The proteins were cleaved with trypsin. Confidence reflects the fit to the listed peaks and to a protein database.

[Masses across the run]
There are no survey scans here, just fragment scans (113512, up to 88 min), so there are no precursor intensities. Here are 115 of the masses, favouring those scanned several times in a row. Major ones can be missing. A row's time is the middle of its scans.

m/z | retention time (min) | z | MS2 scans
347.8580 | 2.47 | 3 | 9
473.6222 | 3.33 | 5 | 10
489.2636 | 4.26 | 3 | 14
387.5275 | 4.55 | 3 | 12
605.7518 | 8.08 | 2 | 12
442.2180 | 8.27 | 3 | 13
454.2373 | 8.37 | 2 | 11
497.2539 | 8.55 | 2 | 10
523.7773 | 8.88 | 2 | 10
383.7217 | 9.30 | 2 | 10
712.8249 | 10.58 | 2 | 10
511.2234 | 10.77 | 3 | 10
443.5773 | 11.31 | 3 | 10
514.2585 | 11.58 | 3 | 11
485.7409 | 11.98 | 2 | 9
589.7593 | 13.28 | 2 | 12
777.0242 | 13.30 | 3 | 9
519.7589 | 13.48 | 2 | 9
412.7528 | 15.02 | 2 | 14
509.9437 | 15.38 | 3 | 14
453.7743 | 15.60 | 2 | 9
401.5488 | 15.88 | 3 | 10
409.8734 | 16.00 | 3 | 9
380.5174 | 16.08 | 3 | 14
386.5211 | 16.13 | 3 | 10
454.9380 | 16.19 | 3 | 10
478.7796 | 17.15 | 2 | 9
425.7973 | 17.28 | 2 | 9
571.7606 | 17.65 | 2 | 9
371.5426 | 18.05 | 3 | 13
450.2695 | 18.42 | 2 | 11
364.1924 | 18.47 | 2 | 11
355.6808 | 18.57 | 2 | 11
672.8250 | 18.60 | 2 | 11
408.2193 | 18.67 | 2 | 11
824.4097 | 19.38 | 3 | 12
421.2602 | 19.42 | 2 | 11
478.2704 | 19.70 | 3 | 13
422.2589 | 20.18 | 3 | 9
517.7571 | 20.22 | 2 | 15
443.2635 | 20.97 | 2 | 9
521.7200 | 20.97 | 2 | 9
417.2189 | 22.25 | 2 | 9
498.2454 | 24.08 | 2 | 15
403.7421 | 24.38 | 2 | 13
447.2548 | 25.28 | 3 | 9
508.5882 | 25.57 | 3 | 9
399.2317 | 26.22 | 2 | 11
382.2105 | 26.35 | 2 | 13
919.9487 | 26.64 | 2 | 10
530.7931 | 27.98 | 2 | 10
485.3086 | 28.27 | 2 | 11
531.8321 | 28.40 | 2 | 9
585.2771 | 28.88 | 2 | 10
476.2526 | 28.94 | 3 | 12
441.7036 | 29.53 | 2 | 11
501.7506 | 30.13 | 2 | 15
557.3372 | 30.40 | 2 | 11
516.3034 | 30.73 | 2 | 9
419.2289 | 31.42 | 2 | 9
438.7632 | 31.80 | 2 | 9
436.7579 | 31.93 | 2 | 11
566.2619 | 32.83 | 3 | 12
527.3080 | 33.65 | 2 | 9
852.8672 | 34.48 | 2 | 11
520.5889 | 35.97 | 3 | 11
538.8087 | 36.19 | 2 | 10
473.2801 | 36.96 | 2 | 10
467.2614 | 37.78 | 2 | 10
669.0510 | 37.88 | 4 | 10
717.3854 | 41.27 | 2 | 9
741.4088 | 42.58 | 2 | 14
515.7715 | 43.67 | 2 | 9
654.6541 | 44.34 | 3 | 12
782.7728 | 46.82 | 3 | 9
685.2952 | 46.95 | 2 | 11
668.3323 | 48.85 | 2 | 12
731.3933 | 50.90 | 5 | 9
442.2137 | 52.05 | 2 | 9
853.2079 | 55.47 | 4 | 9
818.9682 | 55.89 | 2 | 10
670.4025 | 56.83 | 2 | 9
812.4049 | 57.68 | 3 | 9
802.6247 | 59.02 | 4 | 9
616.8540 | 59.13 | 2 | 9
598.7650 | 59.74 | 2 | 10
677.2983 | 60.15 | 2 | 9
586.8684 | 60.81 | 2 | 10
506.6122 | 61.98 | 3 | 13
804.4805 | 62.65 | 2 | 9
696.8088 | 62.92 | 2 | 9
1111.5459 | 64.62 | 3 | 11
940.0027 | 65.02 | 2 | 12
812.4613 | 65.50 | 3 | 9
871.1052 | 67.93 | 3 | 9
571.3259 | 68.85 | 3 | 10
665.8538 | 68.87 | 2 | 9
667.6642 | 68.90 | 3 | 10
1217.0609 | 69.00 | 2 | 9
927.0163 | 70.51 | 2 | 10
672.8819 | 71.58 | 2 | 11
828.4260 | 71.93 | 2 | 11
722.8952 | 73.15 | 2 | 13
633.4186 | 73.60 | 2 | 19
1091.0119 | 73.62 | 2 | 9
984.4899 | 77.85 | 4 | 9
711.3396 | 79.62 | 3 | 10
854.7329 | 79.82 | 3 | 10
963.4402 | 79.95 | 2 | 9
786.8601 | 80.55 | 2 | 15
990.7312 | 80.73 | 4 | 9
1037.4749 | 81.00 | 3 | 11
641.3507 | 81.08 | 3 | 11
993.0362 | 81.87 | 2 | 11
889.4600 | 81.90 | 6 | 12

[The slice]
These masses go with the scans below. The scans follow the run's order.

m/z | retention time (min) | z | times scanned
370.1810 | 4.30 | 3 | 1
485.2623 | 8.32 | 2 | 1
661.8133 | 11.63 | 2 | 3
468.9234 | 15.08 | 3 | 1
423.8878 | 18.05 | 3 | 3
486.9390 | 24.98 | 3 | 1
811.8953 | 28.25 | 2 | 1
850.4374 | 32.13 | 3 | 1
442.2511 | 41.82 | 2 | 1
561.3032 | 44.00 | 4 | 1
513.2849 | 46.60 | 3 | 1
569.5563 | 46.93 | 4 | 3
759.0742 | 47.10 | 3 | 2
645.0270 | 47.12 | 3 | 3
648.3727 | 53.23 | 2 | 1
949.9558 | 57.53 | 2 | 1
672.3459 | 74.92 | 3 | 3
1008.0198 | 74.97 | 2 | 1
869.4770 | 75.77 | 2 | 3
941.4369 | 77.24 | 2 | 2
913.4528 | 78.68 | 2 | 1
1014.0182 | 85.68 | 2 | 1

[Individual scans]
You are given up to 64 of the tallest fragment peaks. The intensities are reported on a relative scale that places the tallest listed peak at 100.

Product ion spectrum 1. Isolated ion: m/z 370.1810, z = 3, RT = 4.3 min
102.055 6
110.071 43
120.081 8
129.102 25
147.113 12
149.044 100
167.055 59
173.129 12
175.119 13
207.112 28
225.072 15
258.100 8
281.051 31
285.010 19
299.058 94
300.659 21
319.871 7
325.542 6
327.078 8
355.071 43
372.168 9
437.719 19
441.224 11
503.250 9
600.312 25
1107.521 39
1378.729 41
Peptide: SFHHPDNVR
Conf.: 0.99
Peak annotations:
- 175.119: y1
- 600.312: y5
- 300.659: y5++
- 437.719: y7++
- 372.168: b3
- 207.112: a2
- 110.071: imm(H)
- 120.081: imm(F)

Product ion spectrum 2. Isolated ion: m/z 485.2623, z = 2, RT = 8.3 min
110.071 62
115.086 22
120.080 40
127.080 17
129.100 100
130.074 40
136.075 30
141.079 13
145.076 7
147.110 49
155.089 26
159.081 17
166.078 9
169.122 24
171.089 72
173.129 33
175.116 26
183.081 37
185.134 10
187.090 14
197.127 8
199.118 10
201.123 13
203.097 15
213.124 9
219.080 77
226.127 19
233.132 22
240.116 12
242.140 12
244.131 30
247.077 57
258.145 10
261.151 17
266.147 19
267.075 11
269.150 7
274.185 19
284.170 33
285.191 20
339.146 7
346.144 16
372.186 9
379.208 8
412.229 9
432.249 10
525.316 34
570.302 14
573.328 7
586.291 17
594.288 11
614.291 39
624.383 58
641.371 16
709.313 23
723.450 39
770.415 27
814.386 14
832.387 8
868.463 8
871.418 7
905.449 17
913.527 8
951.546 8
Peptide: DMVVLQHK
Conf.: 0.99
Peak annotations:
- 284.170: y2
- 412.229: y3
- 525.316: y4
- 624.383: y5
- 723.450: y6
- 247.077: b2
- 346.144: b3
- 219.080: a2
- 379.208: internal LQH
- 110.071: imm(H)

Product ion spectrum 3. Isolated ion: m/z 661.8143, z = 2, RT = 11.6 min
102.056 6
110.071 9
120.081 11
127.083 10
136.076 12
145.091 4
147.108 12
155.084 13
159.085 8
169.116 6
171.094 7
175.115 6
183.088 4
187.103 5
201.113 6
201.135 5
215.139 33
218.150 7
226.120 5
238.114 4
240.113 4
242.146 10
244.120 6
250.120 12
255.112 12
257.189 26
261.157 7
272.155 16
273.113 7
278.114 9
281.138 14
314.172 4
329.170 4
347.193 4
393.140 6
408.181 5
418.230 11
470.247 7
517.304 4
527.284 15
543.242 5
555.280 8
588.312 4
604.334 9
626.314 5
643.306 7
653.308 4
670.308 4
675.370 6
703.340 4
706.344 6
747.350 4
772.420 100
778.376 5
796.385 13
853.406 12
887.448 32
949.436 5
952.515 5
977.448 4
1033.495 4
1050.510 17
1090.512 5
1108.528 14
Peptide: GTNYDPASVAEAK
Conf.: 0.99
Peak annotations:
- 218.150: y2
- 347.193: y3
- 418.230: y4
- 517.304: y5
- 604.334: y6
- 675.370: y7
- 772.420: y8
- 887.448: y9
- 1050.510: y10
- 255.112: b3-H2O
- 653.308: p-NH3++
- 393.140: internal NYD
- 555.280: internal PASVAE
- 102.056: imm(E)
- 136.076: imm(Y)

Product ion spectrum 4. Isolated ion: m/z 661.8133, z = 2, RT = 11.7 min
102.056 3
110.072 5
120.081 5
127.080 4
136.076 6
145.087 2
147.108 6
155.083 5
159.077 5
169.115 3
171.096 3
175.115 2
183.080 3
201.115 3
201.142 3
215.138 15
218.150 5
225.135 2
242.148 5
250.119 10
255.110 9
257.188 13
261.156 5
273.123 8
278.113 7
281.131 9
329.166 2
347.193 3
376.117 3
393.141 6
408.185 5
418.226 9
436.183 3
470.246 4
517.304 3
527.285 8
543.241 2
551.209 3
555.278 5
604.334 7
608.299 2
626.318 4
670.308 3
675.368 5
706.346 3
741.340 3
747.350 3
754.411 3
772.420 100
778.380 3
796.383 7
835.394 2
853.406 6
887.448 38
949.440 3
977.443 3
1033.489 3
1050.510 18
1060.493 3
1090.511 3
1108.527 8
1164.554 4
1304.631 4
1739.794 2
The same precursor as scan 3 and at about the same time. Shared peaks include scan 3's y3, y4, y5, y6, y7, y8, y9 and y10.
Peptide: GTNYDPASVAEAK
Conf.: 0.99
Peak annotations:
- 218.150: y2
- 347.193: y3
- 418.226: y4
- 517.304: y5
- 604.334: y6
- 675.368: y7
- 772.420: y8
- 887.448: y9
- 1050.510: y10
- 1164.554: y11
- 159.077: b2
- 436.183: b4
- 551.209: b5
- 754.411: y8-H2O
- 1033.489: y10-NH3
- 255.110: b3-H2O
- 408.185: a4
- 250.119: internal NY-CO
- 278.113: internal NY
- 393.141: internal NYD
- 555.278: internal PASVAE
- 102.056: imm(E)
- 136.076: imm(Y)

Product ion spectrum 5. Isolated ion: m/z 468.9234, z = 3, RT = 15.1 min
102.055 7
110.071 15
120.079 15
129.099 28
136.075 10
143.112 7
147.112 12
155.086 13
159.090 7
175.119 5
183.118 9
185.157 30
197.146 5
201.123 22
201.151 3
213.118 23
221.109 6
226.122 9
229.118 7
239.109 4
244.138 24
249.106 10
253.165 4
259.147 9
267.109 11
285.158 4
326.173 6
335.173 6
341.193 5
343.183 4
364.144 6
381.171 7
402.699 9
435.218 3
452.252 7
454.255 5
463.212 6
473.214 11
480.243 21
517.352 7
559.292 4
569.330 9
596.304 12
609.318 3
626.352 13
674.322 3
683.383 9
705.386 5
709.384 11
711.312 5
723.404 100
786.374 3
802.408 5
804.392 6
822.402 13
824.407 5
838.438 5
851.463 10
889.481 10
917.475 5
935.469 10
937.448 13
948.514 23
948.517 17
Peptide: VENLPGYDQLKK isolated at M+1
Conf.: 0.55
Peak annotations:
- 147.112: y1
- 851.463: y7
- 948.514: y8
- 229.118: b2
- 201.123: a2
- 102.055: imm(E)
- 136.075: imm(Y)

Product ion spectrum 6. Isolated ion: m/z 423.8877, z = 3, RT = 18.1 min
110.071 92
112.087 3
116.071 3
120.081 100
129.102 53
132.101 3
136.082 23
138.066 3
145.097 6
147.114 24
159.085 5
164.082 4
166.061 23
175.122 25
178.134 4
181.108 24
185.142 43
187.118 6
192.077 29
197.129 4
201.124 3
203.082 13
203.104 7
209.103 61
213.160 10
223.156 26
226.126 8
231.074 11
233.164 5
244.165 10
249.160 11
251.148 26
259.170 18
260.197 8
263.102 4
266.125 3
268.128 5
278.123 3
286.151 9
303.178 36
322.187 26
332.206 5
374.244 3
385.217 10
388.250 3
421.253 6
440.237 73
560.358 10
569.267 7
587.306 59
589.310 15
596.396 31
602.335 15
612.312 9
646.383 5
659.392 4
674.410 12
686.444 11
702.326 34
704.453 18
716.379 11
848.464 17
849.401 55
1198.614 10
Peptide: AHLVFDFHQR
Conf.: 0.99
Peak annotations:
- 175.122: y1
- 303.178: y2
- 440.237: y3
- 587.306: y4
- 702.326: y5
- 849.401: y6
- 1198.614: y9
- 209.103: b2
- 322.187: b3
- 421.253: b4
- 286.151: y2-NH3
- 181.108: a2
- 213.160: internal LV
- 263.102: internal FD
- 266.125: internal HQ
- 110.071: imm(H)
- 112.087: imm(R-NH3)
- 120.081: imm(F)

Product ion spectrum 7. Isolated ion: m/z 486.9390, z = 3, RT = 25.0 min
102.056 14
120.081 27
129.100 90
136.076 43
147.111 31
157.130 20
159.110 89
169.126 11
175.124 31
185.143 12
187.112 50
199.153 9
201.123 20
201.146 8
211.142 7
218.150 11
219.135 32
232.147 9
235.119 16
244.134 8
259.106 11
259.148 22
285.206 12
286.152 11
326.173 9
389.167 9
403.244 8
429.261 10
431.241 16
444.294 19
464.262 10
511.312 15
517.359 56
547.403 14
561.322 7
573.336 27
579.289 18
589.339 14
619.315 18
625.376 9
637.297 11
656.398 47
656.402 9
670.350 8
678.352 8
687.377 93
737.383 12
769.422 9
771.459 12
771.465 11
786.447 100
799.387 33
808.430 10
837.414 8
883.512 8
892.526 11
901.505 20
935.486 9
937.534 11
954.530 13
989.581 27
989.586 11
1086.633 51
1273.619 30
Peptide: EELPPHVPVEIAK isolated at M+1
Conf.: 0.99
Peak annotations:
- 147.111: y1
- 218.150: y2
- 656.398: y6
- 892.526: y8
- 989.581: y9
- 1086.633: y10
- 201.123: y2-NH3
- 102.056: a1

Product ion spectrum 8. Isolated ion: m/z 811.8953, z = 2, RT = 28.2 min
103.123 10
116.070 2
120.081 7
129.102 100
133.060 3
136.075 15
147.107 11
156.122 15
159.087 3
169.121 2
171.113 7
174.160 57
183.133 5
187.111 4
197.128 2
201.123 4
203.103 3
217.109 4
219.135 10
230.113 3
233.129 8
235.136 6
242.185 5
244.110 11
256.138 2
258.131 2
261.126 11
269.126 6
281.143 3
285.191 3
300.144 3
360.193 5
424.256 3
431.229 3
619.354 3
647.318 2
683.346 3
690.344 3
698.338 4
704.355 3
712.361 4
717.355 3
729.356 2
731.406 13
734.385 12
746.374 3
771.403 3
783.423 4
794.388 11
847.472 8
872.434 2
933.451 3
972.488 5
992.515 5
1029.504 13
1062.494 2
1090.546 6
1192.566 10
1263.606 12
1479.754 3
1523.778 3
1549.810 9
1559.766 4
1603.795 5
Peptide: PYVAYGYPSYSTVR
Conf.: 0.85
Peak annotations:
- 712.361: y6
- 972.488: y8
- 1029.504: y9
- 1192.566: y10
- 1263.606: y11
- 261.126: b2
- 360.193: b3
- 431.229: b4
- 233.129: a2
- 136.075: imm(Y)

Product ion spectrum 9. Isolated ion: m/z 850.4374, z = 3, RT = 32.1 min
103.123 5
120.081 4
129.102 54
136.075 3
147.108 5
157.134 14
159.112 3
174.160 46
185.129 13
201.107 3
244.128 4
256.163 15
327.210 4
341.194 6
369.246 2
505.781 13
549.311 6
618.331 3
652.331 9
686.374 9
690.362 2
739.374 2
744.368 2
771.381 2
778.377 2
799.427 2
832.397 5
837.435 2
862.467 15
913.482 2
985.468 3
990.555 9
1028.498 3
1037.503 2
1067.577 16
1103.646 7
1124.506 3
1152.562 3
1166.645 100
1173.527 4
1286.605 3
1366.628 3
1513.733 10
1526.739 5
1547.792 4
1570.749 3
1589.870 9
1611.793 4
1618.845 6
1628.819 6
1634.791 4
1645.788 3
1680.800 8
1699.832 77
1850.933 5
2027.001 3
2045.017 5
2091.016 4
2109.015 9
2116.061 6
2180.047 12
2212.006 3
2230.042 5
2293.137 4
Peptide: AIALAEENM[Oxidation]GSENVIKPLPASSYK isolated at M+1
Conf.: 0.90
Peak annotations:
- 652.331: y6
- 862.467: y8
- 990.555: y9
- 1103.646: y10
- 1589.870: y15
- 1850.933: y17
- 2109.015: y19
- 2180.047: y20
- 2293.137: y21
- 185.129: b2
- 256.163: b3
- 369.246: b4
- 129.102: y1-H2O
- 2045.017: y19-CH4SO
- 2091.016: y19-H2O
- 2116.061: y20-CH4SO
- 157.134: a2
- 136.075: imm(Y)

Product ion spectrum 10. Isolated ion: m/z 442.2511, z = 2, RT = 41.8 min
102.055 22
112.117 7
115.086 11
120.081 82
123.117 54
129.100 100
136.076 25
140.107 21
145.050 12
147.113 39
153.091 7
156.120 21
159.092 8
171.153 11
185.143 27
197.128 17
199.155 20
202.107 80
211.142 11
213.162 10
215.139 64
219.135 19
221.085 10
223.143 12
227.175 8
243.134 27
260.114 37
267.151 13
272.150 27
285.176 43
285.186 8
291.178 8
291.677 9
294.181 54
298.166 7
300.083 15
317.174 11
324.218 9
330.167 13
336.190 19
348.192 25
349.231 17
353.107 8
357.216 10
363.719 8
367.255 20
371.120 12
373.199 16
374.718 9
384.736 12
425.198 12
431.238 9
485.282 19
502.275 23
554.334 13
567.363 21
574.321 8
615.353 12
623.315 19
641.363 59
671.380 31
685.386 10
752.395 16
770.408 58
Peptide: IESIFFK
Conf.: 0.50
Close rivals: LESLFFK - 0.50
I/L variants: identical fragment masses.
Peak annotations (first sequence):
- 147.113: y1
- 294.181: y2
- 554.334: y4
- 641.363: y5
- 770.408: y6
- 243.134: b2
- 330.167: b3
- 752.395: y6-H2O
- 215.139: a2
- 348.192: internal SIF
- 102.055: imm(E)
- 120.081: imm(F)

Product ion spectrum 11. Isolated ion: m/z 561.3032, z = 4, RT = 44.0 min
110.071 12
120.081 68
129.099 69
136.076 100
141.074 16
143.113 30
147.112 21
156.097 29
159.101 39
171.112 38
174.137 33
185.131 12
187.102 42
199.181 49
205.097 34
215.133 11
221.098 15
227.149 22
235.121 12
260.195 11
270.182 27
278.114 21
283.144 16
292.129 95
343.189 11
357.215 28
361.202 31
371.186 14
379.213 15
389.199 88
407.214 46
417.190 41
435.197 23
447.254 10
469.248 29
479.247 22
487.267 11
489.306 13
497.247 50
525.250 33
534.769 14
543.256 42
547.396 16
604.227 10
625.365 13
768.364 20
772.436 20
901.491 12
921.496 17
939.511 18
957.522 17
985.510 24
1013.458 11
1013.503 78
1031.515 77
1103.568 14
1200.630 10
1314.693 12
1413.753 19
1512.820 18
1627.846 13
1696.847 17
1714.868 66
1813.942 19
Peptide: LINSVSDVVNHDKEIGNIFK isolated at M+1
Conf.: 0.75
Peak annotations:
- 147.112: y1
- 1200.630: y10
- 1314.693: y11
- 1413.753: y12
- 1512.820: y13
- 1627.846: y14
- 1714.868: y15
- 1813.942: y16
- 1696.847: y15-H2O
- 199.181: a2
- 110.071: imm(H)
- 120.081: imm(F)

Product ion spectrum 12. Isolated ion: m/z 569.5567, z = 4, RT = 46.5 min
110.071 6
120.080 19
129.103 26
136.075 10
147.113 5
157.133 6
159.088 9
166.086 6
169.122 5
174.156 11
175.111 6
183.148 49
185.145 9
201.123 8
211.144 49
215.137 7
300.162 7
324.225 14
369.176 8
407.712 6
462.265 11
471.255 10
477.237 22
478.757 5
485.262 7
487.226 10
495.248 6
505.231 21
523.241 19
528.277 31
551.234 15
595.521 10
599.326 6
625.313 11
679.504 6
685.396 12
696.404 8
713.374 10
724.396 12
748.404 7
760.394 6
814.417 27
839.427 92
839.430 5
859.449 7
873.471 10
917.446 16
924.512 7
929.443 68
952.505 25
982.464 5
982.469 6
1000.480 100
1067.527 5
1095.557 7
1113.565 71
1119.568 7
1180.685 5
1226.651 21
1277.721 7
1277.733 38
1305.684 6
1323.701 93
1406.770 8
Peptide: KDGGLGPVDIPLIADTNHSLSR
Conf.: 0.99
Peak annotations:
- 462.265: y4
- 599.326: y5
- 713.374: y6
- 814.417: y7
- 407.712: y7++
- 929.443: y8
- 1000.480: y9
- 1113.565: y10
- 1226.651: y11
- 1323.701: y12
- 471.255: b5
- 528.277: b6
- 724.396: b8
- 839.427: b9
- 952.505: b10
- 982.469: y9-H2O
- 1095.557: y10-H2O
- 1305.684: y12-H2O
- 696.404: a8
- 924.512: a10
- 183.148: internal IP-CO
- 201.123: internal SL
- 211.144: internal IP
- 369.176: internal GPVD
- 110.071: imm(H)

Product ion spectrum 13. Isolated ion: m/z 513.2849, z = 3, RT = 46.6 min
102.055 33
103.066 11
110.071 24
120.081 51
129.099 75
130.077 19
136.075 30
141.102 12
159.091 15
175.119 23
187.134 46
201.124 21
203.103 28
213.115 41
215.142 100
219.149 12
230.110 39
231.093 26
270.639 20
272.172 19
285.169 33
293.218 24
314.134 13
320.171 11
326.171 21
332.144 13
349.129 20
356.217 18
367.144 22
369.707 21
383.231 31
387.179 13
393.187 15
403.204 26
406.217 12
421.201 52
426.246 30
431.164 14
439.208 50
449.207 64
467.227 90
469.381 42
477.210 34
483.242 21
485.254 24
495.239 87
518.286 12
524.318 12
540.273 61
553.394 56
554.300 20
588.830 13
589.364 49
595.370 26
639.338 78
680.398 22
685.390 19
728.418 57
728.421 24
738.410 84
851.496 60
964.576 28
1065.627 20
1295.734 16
Peptide: ELTETLLVVHMPR
Conf.: 0.99
Peak annotations:
- 175.119: y1
- 272.172: y2
- 540.273: y4
- 270.639: y4++
- 639.338: y5
- 320.171: y5++
- 738.410: y6
- 369.707: y6++
- 851.496: y7
- 426.246: y7++
- 964.576: y8
- 1065.627: y9
- 524.318: y9-H2O++
- 588.830: y10-H2O++
- 326.171: b3-H2O
- 102.055: a1
- 215.142: a2
- 314.134: internal TET-H2O
- 332.144: internal TET
- 110.071: imm(H)

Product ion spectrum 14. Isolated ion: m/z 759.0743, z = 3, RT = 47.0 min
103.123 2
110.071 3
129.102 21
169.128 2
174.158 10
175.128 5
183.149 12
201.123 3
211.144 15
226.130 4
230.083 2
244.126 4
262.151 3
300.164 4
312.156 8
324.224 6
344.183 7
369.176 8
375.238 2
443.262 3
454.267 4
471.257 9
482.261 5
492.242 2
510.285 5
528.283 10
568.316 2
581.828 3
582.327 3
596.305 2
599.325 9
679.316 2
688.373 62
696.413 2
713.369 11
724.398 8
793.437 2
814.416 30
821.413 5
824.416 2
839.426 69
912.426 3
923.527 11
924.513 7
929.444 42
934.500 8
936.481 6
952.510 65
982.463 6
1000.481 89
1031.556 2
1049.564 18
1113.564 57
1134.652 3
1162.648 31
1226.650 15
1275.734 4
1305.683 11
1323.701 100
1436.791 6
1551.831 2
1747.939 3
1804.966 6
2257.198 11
The same neutral mass as scan 12, in a different charge state. Recurring here: that scan's y5, y6, y7, y8, y9, y10, y11 and y12.
Peptide: KDGGLGPVDIPLIADTNHSLSR
Conf.: 0.99
Peak annotations:
- 262.151: y2
- 375.238: y3
- 599.325: y5
- 300.164: y5++
- 713.369: y6
- 814.416: y7
- 929.444: y8
- 1000.481: y9
- 1113.564: y10
- 1226.650: y11
- 1323.701: y12
- 1436.791: y13
- 1747.939: y16
- 1804.966: y17
- 244.126: b2
- 471.257: b5
- 528.283: b6
- 724.398: b8
- 839.426: b9
- 952.510: b10
- 1049.564: b11
- 1162.648: b12
- 581.828: b12++
- 1275.734: b13
- 912.426: y8-NH3
- 982.463: y9-H2O
- 1305.683: y12-H2O
- 821.413: b9-H2O
- 934.500: b10-H2O
- 1031.556: b11-H2O
- 443.262: a5
- 924.513: a10
- 1134.652: a12
- 183.149: internal IP-CO
- 201.123: internal SL
- 211.144: internal IP
- 312.156: internal PVD
- 369.176: internal GPVD
- 110.071: imm(H)
- 582.327: b12++ 13C

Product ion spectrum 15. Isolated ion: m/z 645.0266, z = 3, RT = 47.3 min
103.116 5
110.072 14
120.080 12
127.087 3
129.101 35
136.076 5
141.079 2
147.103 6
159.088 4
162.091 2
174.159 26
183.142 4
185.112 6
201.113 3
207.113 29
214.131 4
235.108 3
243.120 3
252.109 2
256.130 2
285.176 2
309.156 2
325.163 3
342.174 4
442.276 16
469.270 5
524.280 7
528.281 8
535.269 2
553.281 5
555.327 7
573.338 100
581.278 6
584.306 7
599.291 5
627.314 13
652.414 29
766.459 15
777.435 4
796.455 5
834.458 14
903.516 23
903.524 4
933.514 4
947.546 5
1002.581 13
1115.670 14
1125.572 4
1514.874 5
Peptide: SFPSGTQILVHNPIPLGR
Conf.: 0.90
Peak annotations:
- 442.276: y4
- 652.414: y6
- 766.459: y7
- 903.516: y8
- 1002.581: y9
- 1115.670: y10
- 1514.874: y14
- 235.108: b2
- 584.306: b11++
- 214.131: y2-H2O
- 207.113: a2
- 110.072: imm(H)
- 120.080: imm(F)

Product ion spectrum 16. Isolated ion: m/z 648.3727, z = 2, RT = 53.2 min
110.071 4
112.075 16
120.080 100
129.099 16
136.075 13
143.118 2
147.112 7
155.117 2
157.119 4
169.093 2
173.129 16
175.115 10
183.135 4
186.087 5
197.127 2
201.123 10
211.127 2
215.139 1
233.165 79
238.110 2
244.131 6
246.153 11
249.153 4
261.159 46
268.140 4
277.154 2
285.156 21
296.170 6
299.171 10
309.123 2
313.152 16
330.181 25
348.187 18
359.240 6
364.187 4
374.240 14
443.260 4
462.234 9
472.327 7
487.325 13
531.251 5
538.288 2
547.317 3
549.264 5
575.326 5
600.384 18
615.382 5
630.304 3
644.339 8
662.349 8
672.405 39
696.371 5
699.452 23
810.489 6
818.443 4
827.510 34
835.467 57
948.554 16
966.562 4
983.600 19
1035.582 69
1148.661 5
Peptide: FLAKSDFLINK
Conf.: 0.99
Peak annotations:
- 147.112: y1
- 374.240: y3
- 487.325: y4
- 1148.661: y10
- 261.159: b2
- 547.317: b5
- 662.349: b6
- 1035.582: b9
- 575.326: b10++
- 244.131: y2-NH3
- 818.443: y7-H2O
- 443.260: b4-NH3
- 644.339: b6-H2O
- 233.165: a2
- 120.080: imm(F)

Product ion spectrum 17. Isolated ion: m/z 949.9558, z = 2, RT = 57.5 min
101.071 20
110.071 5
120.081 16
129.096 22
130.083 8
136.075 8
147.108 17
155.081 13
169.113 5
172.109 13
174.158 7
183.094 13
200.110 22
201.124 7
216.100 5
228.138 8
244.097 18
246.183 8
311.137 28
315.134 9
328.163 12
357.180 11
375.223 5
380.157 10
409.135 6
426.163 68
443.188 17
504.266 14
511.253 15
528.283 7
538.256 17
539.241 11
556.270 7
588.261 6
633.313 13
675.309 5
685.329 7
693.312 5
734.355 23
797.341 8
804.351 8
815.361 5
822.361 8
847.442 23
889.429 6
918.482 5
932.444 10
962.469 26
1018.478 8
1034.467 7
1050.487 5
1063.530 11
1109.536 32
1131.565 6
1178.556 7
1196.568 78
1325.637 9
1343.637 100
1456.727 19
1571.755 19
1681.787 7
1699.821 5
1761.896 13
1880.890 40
Peptide: QAQDIFSFDLTEEEVK
Conf.: 0.99
Peak annotations:
- 246.183: y2
- 375.223: y3
- 504.266: y4
- 633.313: y5
- 734.355: y6
- 847.442: y7
- 962.469: y8
- 1109.536: y9
- 1196.568: y10
- 1343.637: y11
- 1456.727: y12
- 1571.755: y13
- 1699.821: y14
- 328.163: b3
- 443.188: b4
- 556.270: b5
- 1178.556: y10-H2O
- 1325.637: y11-H2O
- 1681.787: y14-H2O
- 311.137: b3-NH3
- 426.163: b4-NH3
- 538.256: b5-H2O
- 539.241: b5-NH3
- 685.329: b6-H2O
- 1034.467: b9-H2O
- 101.071: a1
- 172.109: a2
- 357.180: internal QDI
- 120.081: imm(F)

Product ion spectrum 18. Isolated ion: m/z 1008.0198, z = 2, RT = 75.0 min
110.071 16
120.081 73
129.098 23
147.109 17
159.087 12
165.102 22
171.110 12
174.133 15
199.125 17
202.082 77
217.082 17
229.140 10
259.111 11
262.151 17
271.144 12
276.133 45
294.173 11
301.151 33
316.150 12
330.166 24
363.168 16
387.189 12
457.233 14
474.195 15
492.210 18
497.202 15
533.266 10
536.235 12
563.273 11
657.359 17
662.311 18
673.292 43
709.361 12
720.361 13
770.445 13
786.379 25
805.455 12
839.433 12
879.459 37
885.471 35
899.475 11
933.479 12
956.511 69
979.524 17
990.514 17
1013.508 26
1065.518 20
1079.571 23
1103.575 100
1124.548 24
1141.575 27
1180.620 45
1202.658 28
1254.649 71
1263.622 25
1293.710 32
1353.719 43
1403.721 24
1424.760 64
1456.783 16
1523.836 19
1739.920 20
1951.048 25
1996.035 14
Peptide: FQSEVAVLQNIIHEMEK
Conf.: 0.99
Peak annotations:
- 536.235: y4
- 673.292: y5
- 786.379: y6
- 899.475: y7
- 1013.508: y8
- 1141.575: y9
- 1254.649: y10
- 1353.719: y11
- 1424.760: y12
- 1523.836: y13
- 1739.920: y15
- 276.133: b2
- 363.168: b3
- 492.210: b4
- 662.311: b6
- 1124.548: y9-NH3
- 259.111: b2-NH3
- 474.195: b4-H2O
- 316.150: internal SEV
- 387.189: internal SEVA
- 110.071: imm(H)
- 120.081: imm(F)

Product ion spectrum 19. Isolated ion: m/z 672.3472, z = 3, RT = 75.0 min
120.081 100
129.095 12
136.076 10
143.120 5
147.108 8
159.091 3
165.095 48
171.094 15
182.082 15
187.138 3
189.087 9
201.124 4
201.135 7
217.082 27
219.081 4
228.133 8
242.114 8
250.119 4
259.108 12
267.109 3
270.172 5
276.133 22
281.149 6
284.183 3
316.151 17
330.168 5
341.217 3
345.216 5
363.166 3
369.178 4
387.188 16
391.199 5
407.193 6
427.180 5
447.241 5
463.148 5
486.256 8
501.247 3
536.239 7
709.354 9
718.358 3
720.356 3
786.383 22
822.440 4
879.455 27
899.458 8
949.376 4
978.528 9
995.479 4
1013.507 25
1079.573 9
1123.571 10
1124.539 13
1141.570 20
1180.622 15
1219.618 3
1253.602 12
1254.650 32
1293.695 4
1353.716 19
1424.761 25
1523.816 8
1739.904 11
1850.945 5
The same neutral mass as scan 18, in a different charge state and at about the same time. The peaks in common include scan 18's y6, y7, y8, y9, y10, y11, y12 and y13.
Peptide: FQSEVAVLQNIIHEMEK
Conf.: 0.99
Peak annotations:
- 407.193: y3
- 536.239: y4
- 786.383: y6
- 899.458: y7
- 1013.507: y8
- 1141.570: y9
- 1254.650: y10
- 1353.716: y11
- 1424.761: y12
- 1523.816: y13
- 276.133: b2
- 363.166: b3
- 1739.904: b15
- 995.479: y8-H2O
- 1123.571: y9-H2O
- 1124.539: y9-NH3
- 259.108: b2-NH3
- 1850.945: b16-H2O
- 189.087: internal SE-CO
- 217.082: internal SE
- 228.133: internal NI
- 267.109: internal HE
- 316.151: internal SEV
- 341.217: internal VLQ
- 387.188: internal SEVA
- 120.081: imm(F)

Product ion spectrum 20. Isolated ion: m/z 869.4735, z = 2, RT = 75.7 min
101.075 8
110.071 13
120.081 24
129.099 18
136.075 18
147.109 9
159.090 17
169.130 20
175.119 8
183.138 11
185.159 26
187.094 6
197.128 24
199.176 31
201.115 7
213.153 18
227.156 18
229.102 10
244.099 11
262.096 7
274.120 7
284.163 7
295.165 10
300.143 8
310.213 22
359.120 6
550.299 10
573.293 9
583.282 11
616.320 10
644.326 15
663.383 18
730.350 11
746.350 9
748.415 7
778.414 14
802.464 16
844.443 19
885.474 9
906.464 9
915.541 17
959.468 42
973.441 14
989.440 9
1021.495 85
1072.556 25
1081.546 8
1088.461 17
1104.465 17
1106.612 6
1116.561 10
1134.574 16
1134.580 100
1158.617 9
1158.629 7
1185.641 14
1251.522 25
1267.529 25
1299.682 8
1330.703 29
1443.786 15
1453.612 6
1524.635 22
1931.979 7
Peptide: HVAELLDQDLPVLIY
Conf.: 0.99
Peak annotations:
- 295.165: y2
- 550.299: b5
- 663.383: b6
- 778.414: b7
- 906.464: b8
- 1021.495: b9
- 1134.580: b10
- 616.320: b11++
- 1330.703: b12
- 1443.786: b13
- 1116.561: b10-H2O
- 310.213: internal LPV
- 359.120: internal DQD
- 110.071: imm(H)
- 136.075: imm(Y)

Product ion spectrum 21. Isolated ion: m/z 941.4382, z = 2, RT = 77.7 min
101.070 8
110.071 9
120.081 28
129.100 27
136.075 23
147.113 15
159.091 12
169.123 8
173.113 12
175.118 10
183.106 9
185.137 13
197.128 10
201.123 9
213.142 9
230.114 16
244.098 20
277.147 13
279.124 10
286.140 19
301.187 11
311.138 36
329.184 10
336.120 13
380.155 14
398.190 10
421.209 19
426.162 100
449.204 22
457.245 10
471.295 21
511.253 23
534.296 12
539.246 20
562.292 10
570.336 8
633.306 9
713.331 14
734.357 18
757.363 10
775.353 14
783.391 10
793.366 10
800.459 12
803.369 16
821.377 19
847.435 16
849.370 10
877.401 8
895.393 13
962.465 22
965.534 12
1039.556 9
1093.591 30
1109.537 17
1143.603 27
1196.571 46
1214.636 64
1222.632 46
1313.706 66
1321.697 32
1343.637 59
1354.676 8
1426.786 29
Against scan 17, this peptide measures about 17.04 Da lighter. Shared peaks include that scan's y5, y6, y7, y8, y9, y10 and y11. Shifted by that mass: scan 17's b4 to 426.162, b5 to 539.246.
Peptide: [Gln->pyro-Glu]-QAQDIFSFDLTEEEVK
Conf.: 0.99
Peak annotations:
- 147.113: y1
- 633.306: y5
- 734.357: y6
- 847.435: y7
- 962.465: y8
- 1109.537: y9
- 1196.571: y10
- 1343.637: y11
- 311.138: b3
- 426.162: b4
- 539.246: b5
- 511.253: a5
- 101.070: imm(Q)
- 120.081: imm(F)
Probable second peptide in the scan: TAGVQIVADDLTVTNPLR [z=2] - y1 175.118, b3 230.114, b4 329.184, y7 800.459, y10 1143.603, y11 1214.636, y12 1313.706, y13 1426.786

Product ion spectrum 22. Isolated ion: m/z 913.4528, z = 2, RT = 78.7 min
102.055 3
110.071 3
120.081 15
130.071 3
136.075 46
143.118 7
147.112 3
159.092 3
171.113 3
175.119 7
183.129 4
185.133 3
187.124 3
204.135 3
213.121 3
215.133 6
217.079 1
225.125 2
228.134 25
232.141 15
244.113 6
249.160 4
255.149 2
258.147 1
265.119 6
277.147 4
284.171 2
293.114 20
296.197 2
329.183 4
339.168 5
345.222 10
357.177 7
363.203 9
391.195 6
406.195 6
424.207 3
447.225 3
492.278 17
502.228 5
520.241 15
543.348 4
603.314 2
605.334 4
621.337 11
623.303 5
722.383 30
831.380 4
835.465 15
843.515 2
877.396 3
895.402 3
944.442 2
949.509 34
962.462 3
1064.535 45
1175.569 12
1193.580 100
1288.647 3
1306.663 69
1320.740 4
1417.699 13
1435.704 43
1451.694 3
Peptide: GGLYEIEDNLTEFLGR
Conf.: 0.99
Peak annotations:
- 175.119: y1
- 232.141: y2
- 345.222: y3
- 621.337: y5
- 722.383: y6
- 835.465: y7
- 949.509: y8
- 1064.535: y9
- 1193.580: y10
- 1306.663: y11
- 1435.704: y12
- 228.134: b3
- 391.195: b4
- 520.241: b5
- 877.396: b8
- 1175.569: y10-H2O
- 1288.647: y11-H2O
- 1417.699: y12-H2O
- 502.228: b5-H2O
- 363.203: a4
- 143.118: internal GL-CO
- 171.113: internal GL
- 265.119: internal YE-CO
- 293.114: internal YE
- 329.183: internal NLT
- 406.195: internal LYE
- 447.225: internal EFLG
- 102.055: imm(E)
- 120.081: imm(F)
- 136.075: imm(Y)

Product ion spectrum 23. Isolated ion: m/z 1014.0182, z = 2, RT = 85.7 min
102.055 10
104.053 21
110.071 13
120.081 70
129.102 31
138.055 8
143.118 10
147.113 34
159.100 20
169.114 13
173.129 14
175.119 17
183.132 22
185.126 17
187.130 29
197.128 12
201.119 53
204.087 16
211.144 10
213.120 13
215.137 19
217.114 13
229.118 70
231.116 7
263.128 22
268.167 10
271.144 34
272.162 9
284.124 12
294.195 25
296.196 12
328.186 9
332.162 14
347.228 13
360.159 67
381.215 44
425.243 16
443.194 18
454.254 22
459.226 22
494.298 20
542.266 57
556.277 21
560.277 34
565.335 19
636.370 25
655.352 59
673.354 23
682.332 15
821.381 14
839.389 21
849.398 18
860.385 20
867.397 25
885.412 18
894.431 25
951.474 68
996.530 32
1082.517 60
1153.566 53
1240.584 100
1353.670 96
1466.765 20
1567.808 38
Peptide: DLMVTIISAMGEEAAISFK isolated at M+1
Conf.: 0.99
Peak annotations:
- 147.113: y1
- 381.215: y3
- 494.298: y4
- 565.335: y5
- 636.370: y6
- 951.474: y9
- 1082.517: y10
- 1153.566: y11
- 1240.584: y12
- 1353.670: y13
- 1466.765: y14
- 1567.808: y15
- 229.118: b2
- 360.159: b3
- 459.226: b4
- 560.277: b5
- 673.354: b6
- 129.102: y1-H2O
- 542.266: b5-H2O
- 655.352: b6-H2O
- 201.119: a2
- 332.162: a3
- 185.126: internal AI
- 197.128: internal TI-H2O
- 215.137: internal TI
- 231.116: internal MV
- 272.162: internal ISA
- 102.055: imm(E)
- 104.053: imm(M)
- 120.081: imm(F)

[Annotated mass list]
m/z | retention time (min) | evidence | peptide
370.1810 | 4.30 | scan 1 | SFHHPDNVR
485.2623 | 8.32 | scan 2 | DMVVLQHK
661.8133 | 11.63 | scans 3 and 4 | GTNYDPASVAEAK
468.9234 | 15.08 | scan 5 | VENLPGYDQLKK isolated at M+1 (uncertain)
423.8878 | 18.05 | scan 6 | AHLVFDFHQR
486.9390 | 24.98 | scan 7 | EELPPHVPVEIAK isolated at M+1
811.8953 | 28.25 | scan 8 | PYVAYGYPSYSTVR
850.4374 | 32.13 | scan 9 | AIALAEENM[Oxidation]GSENVIKPLPASSYK isolated at M+1
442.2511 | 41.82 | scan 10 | IESIFFK (I or L uncertain)
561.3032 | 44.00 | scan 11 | LINSVSDVVNHDKEIGNIFK isolated at M+1 (uncertain)
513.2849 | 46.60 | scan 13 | ELTETLLVVHMPR
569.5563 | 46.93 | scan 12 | KDGGLGPVDIPLIADTNHSLSR
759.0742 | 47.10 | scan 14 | KDGGLGPVDIPLIADTNHSLSR
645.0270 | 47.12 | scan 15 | SFPSGTQILVHNPIPLGR
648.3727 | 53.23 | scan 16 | FLAKSDFLINK
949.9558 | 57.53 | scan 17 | QAQDIFSFDLTEEEVK
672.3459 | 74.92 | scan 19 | FQSEVAVLQNIIHEMEK
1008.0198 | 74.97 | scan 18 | FQSEVAVLQNIIHEMEK
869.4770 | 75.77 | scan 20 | HVAELLDQDLPVLIY
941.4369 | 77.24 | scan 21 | [Gln->pyro-Glu]-QAQDIFSFDLTEEEVK
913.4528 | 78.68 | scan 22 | GGLYEIEDNLTEFLGR
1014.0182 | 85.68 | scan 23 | DLMVTIISAMGEEAAISFK isolated at M+1